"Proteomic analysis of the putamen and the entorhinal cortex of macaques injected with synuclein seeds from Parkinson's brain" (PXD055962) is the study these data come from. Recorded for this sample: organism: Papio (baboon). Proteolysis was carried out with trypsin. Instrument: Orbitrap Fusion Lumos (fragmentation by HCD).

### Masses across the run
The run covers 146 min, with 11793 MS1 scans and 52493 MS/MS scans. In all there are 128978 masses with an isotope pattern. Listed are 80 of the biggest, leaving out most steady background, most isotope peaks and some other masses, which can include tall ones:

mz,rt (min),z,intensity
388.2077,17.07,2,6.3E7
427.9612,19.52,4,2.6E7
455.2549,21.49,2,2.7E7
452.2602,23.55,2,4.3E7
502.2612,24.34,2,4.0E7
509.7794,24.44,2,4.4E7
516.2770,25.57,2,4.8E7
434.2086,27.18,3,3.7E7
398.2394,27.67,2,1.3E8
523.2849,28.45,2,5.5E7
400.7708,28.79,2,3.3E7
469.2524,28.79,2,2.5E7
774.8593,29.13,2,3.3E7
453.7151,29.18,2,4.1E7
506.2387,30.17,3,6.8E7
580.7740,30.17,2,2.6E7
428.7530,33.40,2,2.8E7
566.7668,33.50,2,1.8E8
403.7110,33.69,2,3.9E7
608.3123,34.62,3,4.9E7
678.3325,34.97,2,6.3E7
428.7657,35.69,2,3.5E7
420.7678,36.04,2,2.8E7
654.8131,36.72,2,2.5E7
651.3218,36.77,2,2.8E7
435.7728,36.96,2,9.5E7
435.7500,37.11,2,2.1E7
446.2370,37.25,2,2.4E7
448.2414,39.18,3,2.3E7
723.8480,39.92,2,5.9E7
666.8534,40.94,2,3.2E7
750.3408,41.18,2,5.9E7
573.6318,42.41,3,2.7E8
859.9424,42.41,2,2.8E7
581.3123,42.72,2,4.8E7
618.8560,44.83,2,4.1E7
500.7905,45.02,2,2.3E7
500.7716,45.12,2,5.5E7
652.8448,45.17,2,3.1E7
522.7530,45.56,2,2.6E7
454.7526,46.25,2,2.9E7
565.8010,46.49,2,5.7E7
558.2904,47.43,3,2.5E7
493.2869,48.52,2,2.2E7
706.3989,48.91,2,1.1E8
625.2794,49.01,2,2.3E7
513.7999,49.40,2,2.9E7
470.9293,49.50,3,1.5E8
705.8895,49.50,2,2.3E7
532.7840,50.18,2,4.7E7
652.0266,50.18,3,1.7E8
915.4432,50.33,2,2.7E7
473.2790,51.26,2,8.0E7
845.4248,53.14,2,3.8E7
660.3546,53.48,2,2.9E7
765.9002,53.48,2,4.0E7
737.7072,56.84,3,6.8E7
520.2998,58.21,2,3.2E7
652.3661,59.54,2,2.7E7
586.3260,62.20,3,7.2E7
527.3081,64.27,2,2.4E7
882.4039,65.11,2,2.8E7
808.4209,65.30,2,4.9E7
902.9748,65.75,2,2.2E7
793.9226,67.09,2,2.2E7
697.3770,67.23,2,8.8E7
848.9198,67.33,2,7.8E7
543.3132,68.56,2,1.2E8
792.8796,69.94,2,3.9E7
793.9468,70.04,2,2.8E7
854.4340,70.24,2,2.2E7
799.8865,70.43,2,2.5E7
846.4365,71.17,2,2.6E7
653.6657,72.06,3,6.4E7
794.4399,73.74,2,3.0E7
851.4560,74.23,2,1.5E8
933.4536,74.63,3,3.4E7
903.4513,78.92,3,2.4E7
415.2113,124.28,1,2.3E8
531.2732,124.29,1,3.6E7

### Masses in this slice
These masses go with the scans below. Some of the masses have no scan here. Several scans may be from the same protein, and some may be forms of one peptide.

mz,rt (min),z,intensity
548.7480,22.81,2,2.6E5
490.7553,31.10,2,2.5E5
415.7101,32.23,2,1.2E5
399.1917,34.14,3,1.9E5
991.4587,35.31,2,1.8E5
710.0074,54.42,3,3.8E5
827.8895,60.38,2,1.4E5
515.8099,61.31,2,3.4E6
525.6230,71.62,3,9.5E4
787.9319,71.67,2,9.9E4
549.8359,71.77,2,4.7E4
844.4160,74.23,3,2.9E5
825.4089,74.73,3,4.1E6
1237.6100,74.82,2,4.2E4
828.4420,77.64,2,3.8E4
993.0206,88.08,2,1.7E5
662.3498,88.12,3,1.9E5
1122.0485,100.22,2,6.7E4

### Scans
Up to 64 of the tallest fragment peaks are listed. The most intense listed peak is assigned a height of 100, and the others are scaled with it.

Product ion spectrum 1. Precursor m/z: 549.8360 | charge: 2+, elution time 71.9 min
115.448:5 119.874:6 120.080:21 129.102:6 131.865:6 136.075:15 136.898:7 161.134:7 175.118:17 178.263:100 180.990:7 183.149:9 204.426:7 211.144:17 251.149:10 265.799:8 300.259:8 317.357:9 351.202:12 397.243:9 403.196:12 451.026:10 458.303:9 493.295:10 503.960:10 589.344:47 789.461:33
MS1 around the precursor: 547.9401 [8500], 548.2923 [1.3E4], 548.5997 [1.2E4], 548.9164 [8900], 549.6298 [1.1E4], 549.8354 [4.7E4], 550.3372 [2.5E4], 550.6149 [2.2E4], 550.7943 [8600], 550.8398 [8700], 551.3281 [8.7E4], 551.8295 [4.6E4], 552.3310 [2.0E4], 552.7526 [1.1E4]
Candidates, best first:
#1 LPVSIPLFGR (confidence 99%)
Protein: Proline rich 7, synaptic (PRR7, A0A096MS48, Papio anubis)
Peak identities:
imm F 120.080
y1 175.118
a2 183.149
b2 211.144
b4 397.243
y9++ 493.295
y5 589.344
y7 789.461

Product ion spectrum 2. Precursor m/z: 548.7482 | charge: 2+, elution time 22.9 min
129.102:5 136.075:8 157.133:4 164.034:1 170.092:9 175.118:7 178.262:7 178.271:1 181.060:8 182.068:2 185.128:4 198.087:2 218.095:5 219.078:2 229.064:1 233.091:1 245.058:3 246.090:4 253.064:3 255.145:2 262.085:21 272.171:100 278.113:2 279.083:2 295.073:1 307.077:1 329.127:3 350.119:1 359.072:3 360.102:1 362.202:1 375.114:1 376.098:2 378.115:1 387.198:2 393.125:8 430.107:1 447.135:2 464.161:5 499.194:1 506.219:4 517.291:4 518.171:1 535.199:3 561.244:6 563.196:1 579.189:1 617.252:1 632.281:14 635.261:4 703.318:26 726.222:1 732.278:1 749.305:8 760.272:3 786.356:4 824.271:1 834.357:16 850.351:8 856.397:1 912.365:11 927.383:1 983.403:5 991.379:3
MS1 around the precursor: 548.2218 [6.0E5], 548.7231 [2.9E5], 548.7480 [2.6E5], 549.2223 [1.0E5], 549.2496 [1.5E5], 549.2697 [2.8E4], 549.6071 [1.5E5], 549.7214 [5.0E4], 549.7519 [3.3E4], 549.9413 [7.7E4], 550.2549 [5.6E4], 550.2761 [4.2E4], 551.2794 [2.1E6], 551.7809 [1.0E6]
Candidates, best first:
#1 LAYNESEDR (confidence 99%)
Protein: calcium/calmodulin-dependent protein kinase (CAMKK1, A0A2I3MXN9, Papio anubis)
Peak identities:
imm Y 136.075
a2 157.133
y1 175.118
b2 185.128
y4 506.219
y5-H2O 617.252
y5 635.261
y6-NH3 732.278
y6 749.305
y7 912.365
y8 983.403

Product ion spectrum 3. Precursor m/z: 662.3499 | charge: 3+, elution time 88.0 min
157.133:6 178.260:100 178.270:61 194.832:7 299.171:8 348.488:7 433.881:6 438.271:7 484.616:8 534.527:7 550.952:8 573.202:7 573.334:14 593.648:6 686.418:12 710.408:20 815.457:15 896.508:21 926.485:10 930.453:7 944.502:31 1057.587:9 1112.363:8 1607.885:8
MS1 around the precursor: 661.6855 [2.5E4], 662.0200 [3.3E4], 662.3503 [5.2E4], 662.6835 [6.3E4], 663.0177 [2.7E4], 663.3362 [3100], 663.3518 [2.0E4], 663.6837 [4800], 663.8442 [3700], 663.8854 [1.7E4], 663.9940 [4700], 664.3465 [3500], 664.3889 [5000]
Candidates, best first:
#1 ALNALC(cam)DGLIEELNQALK (confidence 90%)
Protein: Enoyl-CoA hydratase, mitochondrial (ECHS1, A0A096NSZ6, Papio anubis)
Peak identities:
a2 157.133
b3 299.171
y5 573.334
y6 686.418
y7 815.457
y8-H2O 926.485
y8 944.502
y9 1057.587

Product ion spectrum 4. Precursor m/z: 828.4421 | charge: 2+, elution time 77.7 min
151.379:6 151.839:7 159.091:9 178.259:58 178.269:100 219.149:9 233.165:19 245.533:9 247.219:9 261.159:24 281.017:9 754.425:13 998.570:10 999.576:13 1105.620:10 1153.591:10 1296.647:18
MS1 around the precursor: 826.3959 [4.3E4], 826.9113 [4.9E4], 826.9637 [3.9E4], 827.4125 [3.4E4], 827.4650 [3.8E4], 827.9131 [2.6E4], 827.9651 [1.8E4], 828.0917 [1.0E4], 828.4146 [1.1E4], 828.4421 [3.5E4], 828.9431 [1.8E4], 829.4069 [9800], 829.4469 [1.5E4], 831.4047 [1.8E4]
Candidates, best first:
#1 LFVDGQEIAVVYFR (confidence 60%)
Protein: Glutathione synthetase (GSS, A0A096NUR3, Papio anubis), if the peptide is right
Peak identities:
a2 233.165
b2 261.159
y6 754.425
y11 1296.647

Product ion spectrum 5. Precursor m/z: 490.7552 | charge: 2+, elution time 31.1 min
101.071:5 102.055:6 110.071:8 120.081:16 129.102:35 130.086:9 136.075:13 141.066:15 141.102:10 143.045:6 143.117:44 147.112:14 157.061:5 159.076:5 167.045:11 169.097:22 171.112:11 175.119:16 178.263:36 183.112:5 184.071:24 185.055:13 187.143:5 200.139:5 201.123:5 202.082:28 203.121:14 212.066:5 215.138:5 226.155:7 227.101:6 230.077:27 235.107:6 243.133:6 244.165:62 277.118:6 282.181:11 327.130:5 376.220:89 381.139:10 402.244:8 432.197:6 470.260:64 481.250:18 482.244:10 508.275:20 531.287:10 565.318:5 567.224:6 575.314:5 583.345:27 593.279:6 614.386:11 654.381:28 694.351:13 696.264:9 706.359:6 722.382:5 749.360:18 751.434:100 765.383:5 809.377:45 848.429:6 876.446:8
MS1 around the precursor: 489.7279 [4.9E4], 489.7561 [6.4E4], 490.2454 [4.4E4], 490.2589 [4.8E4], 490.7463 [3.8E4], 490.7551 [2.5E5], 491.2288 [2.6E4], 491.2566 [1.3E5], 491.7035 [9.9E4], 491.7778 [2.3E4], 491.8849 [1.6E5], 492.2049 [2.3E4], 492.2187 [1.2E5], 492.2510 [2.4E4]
Candidates, best first:
#1 NDPALPEPK (confidence 99%)
Protein: Asparagine--tRNA ligase, cytoplasmic (NARS1, A0A2I3LUD7, Papio anubis)
Peak identities:
imm E 102.055
y1-H2O 129.102
y1-NH3 130.086
internal PA-CO 141.102
y1 147.112
internal PA 169.097
a2 202.082
b2-H2O 212.066
y2-H2O 226.155
internal PE 227.101
b2 230.077
y2 244.165
internal PAL 282.181
b3 327.130
y7++ 376.220
b4-NH3 381.139
y4 470.260
precursor-NH3++ 482.244
internal PALPE 508.275
y5 583.345
y6 654.381
y7 751.434

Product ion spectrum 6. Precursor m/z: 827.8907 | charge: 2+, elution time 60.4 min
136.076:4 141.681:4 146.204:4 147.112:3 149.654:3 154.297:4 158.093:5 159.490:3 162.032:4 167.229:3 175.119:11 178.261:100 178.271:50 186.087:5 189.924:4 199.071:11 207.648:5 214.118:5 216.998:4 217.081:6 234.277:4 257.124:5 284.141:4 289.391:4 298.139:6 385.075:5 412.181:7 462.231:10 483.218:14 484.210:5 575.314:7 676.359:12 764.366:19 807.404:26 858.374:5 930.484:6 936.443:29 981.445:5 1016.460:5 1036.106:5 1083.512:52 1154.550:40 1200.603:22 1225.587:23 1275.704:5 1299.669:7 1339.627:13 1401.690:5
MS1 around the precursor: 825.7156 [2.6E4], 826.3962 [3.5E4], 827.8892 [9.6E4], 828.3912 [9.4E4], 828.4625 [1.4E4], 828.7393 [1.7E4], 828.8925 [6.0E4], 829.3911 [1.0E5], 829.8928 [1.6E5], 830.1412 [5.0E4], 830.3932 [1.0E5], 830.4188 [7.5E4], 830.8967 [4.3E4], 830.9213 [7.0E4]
Candidates, best first:
#1 ESVNAAFEMTLTEGR (confidence 99%)
Protein: Enoyl-CoA hydratase, mitochondrial (ECHS1, A0A096NSZ6, Papio anubis)
Peak identities:
y1-NH3 158.093
y1 175.119
internal NA 186.087
b2-H2O 199.071
internal VN 214.118
b2 217.081
internal NAA 257.124
b3-H2O 298.139
b4-H2O 412.181
y4 462.231
b5-H2O 483.218
y5 575.314
y6 676.359
y7 807.404
y8 936.443
y9 1083.512
y10 1154.550
y11 1225.587
y12 1339.627

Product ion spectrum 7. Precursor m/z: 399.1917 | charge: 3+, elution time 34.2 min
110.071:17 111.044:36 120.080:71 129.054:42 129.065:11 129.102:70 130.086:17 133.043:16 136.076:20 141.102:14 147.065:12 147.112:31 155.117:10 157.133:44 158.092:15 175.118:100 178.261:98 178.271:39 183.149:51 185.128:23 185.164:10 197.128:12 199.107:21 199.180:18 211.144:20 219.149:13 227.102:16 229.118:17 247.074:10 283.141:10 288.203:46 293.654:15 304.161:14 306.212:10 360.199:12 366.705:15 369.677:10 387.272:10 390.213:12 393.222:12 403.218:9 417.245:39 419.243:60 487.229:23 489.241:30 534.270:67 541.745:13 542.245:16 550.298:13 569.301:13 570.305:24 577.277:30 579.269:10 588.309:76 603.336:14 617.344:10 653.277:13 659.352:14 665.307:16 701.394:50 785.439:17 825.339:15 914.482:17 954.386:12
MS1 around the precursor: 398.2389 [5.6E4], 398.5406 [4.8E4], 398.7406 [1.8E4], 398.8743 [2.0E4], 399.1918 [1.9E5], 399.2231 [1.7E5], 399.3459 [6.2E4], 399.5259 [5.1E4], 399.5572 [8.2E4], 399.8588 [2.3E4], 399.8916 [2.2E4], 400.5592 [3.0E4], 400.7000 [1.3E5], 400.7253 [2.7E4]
Candidates, best first:
#1 LKEC(cam)MDMLR (confidence 99%)
Protein: glutaminase (GLS, A0A096NG62, Papio anubis)
Peak identities:
imm C(cam) 133.043
y1-NH3 158.092
y1 175.118
y2 288.203
y3 419.243
y4 534.270
y8++ 541.745
y8++ M+1 542.245
y5 665.307
y6 825.339
y7 954.386

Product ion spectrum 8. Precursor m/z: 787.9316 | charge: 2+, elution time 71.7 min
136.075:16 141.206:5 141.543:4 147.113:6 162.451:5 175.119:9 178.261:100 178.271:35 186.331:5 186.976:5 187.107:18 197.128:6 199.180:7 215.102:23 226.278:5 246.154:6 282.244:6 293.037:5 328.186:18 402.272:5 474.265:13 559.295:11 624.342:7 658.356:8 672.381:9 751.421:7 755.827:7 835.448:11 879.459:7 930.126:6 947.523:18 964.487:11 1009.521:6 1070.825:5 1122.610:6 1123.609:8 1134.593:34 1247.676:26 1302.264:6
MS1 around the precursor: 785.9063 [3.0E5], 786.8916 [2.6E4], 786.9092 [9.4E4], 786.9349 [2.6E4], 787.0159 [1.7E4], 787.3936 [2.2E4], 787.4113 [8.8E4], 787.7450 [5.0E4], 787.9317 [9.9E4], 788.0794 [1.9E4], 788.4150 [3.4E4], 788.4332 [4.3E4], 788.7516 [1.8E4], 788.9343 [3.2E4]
Candidates, best first:
#1 DVILGLEYLHFQK (confidence 99%)
Protein: calcium/calmodulin-dependent protein kinase (CAMKK1, A0A2I3MXN9, Papio anubis)
Peak identities:
imm Y 136.075
y1 147.113
a2 187.107
b2 215.102
b3 328.186
y4 559.295
y10++ 624.342
y5 672.381
y6 835.448
y7 964.487
y9 1134.593
y10 1247.676

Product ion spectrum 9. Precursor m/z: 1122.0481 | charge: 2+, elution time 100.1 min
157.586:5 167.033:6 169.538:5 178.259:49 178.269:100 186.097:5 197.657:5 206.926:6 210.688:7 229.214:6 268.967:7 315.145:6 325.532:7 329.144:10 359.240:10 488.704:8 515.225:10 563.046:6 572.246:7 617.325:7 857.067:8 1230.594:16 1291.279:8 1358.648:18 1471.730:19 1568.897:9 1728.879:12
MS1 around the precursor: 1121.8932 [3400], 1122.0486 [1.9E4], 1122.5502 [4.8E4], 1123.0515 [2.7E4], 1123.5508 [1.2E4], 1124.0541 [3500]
Candidates, best first:
#1 (ac)-ATNWGSLLQDEQQLEELAR (confidence 90%)
Protein: Glutathione synthetase (GSS, A0A096NUR3, Papio anubis)
Peak identities:
b3 329.144
y3 359.240
b4 515.225
b5 572.246
y5 617.325
y10 1230.594
y11 1358.648
y12 1471.730
y15 1728.879

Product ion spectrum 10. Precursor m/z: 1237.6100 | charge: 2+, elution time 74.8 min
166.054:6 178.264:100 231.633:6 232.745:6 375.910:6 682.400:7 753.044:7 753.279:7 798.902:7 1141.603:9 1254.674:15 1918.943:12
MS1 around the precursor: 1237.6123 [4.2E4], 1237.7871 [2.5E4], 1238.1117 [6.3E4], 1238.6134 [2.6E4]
Candidates, best first:
#1 DGVANVSFEDSVISLSGDHSIIGR (confidence 60%)
Protein: Superoxide dismutase [Cu-Zn] (SOD1, A0A096NQK0, Papio anubis), if the peptide is right
Peak identities:
y6 682.400
y11 1141.603
y12 1254.674
y18 1918.943

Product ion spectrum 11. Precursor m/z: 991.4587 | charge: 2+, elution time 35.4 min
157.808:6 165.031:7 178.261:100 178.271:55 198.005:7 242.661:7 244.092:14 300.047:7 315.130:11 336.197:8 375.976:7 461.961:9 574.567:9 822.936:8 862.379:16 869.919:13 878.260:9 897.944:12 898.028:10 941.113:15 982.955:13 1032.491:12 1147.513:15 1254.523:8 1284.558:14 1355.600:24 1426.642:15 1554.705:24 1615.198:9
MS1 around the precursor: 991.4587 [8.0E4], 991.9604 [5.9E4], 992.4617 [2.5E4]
Candidates, best first:
#1 NEAIQAAHDAVAQE(me)GQC(cam)R (confidence 80%)
#2 NEAIQAAHDAVAQEGQC(cam)R(me) (confidence 5%)
Protein: Ubiquitin carboxyl-terminal hydrolase (UCHL1, A0A096MWM7, Papio anubis)
Peak identities for the leading candidate:
b2 244.092
b3 315.130
y7 862.379
y16++ 869.919
precursor-NH3++ 982.955
y9 1032.491
y10 1147.513
y11 1284.558
y12 1355.600
y13 1426.642
y14 1554.705

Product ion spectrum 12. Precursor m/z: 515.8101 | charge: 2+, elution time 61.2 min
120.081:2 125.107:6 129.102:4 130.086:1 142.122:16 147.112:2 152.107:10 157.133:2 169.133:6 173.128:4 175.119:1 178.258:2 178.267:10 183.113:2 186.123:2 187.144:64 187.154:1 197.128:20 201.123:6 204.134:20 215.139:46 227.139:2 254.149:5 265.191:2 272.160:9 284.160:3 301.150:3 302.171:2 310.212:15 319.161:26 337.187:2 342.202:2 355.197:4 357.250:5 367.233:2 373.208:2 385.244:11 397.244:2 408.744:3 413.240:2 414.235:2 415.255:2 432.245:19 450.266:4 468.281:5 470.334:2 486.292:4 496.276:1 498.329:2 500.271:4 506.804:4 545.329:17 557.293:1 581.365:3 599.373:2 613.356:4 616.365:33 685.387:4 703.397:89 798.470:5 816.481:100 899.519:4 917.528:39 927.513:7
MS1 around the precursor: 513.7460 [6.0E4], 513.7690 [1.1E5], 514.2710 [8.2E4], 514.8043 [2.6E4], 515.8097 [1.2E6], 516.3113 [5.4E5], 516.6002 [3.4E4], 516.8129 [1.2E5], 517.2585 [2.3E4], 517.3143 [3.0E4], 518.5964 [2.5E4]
Candidates, best first:
#1 LTLSALIDGK (confidence 50%)
#2 LTLSALLDGK (confidence 50%)
Protein: Non-selective voltage-gated ion channel VDAC1 (VDAC1, A0A096NAT2, Papio anubis)
Peak identities for the leading candidate:
y1-H2O 129.102
y1-NH3 130.086
y1 147.112
internal LS-CO 173.128
internal LS-H2O 183.113
y2-H2O 186.123
a2 187.144
b2-H2O 197.128
internal LS 201.123
y2 204.134
b2 215.139
internal LSA-H2O 254.149
internal LSA 272.160
internal TLS-H2O 284.160
y3-H2O 301.150
internal TLS 302.171
b3-H2O 310.212
y3 319.161
internal LID 342.202
internal TLSA 373.208
internal LSAL 385.244
b4-H2O 397.244
y8++ 408.744
internal ALID 413.240
y4-H2O 414.235
b4 415.255
y4 432.245
y9-H2O++ 450.266
b5-H2O 468.281
b5 486.292
precursor-H2O++ 506.804
y5 545.329
b6-H2O 581.365
b6 599.373
y6 616.365
y7-H2O 685.387
y7 703.397
y8-H2O 798.470
y8 816.481
y9-H2O 899.519
y9 917.528

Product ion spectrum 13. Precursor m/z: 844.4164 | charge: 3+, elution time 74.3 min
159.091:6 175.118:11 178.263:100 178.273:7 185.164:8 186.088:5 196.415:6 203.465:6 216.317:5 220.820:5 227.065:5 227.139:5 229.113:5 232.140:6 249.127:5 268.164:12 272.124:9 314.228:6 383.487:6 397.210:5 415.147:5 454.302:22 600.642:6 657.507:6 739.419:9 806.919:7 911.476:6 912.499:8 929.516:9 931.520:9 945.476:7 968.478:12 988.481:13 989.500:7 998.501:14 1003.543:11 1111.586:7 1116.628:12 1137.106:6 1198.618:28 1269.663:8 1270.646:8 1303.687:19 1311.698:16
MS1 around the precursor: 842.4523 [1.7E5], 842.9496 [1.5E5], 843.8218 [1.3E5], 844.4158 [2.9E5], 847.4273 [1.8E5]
Candidates, best first:
#1 DGVANVSFEDSVISLSGDH(cam)SIIGR (confidence 35%)
Protein: Superoxide dismutase [Cu-Zn] (SOD1, A0A096NQK0, Papio anubis), if the peptide is right
Peak identities:
y1 175.118
y2 232.140
b3 272.124
y6 739.419
y15++ 806.919
y8 911.476
y18++ 988.481
y9 998.501
y10 1111.586
y11 1198.618
y12 1311.698

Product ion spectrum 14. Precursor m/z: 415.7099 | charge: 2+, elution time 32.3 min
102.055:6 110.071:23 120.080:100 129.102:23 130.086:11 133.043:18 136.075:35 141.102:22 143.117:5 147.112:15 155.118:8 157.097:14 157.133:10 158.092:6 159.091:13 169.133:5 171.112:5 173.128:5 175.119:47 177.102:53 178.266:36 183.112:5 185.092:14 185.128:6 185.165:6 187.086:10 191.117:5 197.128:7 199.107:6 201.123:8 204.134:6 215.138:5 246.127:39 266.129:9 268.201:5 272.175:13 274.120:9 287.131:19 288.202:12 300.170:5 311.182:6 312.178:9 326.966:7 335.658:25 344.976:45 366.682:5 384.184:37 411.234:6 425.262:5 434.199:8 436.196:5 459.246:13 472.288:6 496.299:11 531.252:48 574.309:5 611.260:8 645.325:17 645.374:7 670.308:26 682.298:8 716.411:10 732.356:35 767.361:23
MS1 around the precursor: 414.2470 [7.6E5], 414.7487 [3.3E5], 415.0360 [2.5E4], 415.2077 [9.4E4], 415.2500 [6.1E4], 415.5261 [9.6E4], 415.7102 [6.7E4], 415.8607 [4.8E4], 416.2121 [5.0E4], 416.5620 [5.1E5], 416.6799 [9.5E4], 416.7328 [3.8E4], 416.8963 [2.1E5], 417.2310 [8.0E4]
Candidates, best first: no confident match

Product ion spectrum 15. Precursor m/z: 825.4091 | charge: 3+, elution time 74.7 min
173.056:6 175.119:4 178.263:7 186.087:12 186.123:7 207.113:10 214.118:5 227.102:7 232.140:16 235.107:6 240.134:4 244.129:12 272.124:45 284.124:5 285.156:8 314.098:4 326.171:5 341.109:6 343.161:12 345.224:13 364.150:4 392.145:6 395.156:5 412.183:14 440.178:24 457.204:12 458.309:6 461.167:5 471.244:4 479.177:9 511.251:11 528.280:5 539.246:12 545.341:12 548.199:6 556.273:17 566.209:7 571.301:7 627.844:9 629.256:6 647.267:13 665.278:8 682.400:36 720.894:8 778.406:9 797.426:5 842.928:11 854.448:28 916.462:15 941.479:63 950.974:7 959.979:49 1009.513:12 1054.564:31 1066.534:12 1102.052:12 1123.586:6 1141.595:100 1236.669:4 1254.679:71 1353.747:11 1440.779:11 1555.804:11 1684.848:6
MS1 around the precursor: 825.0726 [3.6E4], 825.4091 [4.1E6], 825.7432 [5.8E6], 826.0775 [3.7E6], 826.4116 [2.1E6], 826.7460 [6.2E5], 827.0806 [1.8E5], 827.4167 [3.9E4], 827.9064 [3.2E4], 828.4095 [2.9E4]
Candidates, best first:
#1 DGVANVSFEDSVISLSGDHSIIGR (confidence 99%)
Protein: Superoxide dismutase [Cu-Zn] (SOD1, A0A096NQK0, Papio anubis)
Peak identities:
b2 173.056
y1 175.119
internal AN 186.087
internal NV-CO 186.123
internal SF-CO 207.113
internal NV 214.118
y2 232.140
internal SF 235.107
a3 244.129
b3 272.124
internal VAN 285.156
b4 343.161
y3 345.224
internal SFE 364.150
internal FED 392.145
b5-NH3 440.178
b5 457.204
y4 458.309
y9++ 471.244
internal SFED 479.177
a6 528.280
b6-NH3 539.246
y5 545.341
b6 556.273
y11++ 571.301
y12++ 627.844
y6 682.400
y14++ 720.894
y15++ 778.406
y7 797.426
y16++ 842.928
y8 854.448
y17++ 916.462
y9 941.479
y18-H2O++ 950.974
y18++ 959.979
y19++ 1009.513
y10 1054.564
y20++ 1066.534
y21++ 1102.052
y11-H2O 1123.586
y11 1141.595
y12-H2O 1236.669
y12 1254.679
y13 1353.747
y14 1440.779
y15 1555.804
y16 1684.848

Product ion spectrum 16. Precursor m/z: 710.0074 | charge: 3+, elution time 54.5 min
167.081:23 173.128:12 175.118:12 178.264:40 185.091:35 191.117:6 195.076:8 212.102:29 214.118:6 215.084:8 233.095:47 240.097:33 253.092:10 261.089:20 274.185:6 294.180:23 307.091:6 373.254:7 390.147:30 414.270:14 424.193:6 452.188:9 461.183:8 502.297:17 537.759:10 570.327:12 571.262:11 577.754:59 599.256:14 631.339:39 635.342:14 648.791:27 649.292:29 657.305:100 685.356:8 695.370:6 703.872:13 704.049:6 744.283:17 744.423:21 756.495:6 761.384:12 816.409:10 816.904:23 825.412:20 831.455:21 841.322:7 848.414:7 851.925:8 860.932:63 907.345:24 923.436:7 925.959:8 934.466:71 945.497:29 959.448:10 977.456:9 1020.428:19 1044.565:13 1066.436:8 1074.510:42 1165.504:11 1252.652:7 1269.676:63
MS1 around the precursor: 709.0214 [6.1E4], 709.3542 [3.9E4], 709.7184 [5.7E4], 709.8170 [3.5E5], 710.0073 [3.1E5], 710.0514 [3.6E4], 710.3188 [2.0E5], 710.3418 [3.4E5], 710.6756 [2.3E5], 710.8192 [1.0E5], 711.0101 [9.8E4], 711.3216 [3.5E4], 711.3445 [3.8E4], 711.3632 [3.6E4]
Candidates, best first:
#1 EMFAQDHPQVNSLEEVVR (confidence 99%)
Protein: Malic enzyme (ME3, A0A096MYA2, Papio anubis)
Peak identities:
y1 175.118
internal VN 214.118
a2 233.095
internal DH 253.092
b2 261.089
y2 274.185
y3 373.254
b3-H2O 390.147
internal AQDH 452.188
b4-H2O 461.183
y4 502.297
y5 631.339
y11++ 635.342
y12++ 703.872
y6 744.423
y13++ 761.384
y14-H2O++ 816.409
y14-NH3++ 816.904
y14++ 825.412
y7 831.455
b7-H2O 841.322
y15-H2O++ 851.925
y15++ 860.932
y16-NH3++ 925.959
y16++ 934.466
y8 945.497
b17++ 977.456
y9 1044.565
b9-H2O 1066.436
b10-H2O 1165.504
y11-NH3 1252.652
y11 1269.676

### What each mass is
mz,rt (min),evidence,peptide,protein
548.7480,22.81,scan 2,LAYNESEDR,CAMKK1
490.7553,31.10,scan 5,NDPALPEPK,NARS1
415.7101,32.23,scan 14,unlabelled,-
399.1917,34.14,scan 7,LKEC(cam)MDMLR,GLS
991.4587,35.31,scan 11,NEAIQAAHDAVAQE(me)GQC(cam)R (site uncertain),UCHL1
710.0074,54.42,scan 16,EMFAQDHPQVNSLEEVVR,ME3
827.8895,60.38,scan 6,ESVNAAFEMTLTEGR,ECHS1
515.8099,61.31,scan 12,LTLSALIDGK (I or L uncertain),VDAC1
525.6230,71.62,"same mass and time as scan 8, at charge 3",DVILGLEYLHFQK,CAMKK1
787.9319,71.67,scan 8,DVILGLEYLHFQK,CAMKK1
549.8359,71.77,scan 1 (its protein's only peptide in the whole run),LPVSIPLFGR,PRR7 (rests on one peptide)
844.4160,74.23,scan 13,DGVANVSFEDSVISLSGDH(cam)SIIGR (only a guess),"SOD1, if the peptide is right"
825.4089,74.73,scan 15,DGVANVSFEDSVISLSGDHSIIGR,SOD1
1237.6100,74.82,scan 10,DGVANVSFEDSVISLSGDHSIIGR (uncertain),"SOD1, if the peptide is right"
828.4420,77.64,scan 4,LFVDGQEIAVVYFR (uncertain),"GSS, if the peptide is right"
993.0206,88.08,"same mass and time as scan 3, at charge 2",ALNALC(cam)DGLIEELNQALK,ECHS1
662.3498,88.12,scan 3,ALNALC(cam)DGLIEELNQALK,ECHS1
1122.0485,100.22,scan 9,(ac)-ATNWGSLLQDEQQLEELAR,GSS

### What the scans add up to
- Scans 2 and 8: 2 peptides of calcium/calmodulin-dependent protein kinase (CAMKK1, A0A2I3MXN9, Papio anubis). These scans cover residues 171-179 and 285-297 of its 532 residues.
- Scans 3 and 6: 2 peptides of Enoyl-CoA hydratase, mitochondrial (ECHS1, A0A096NSZ6, Papio anubis). These scans cover residues 18-35 and 203-217 of its 251 residues.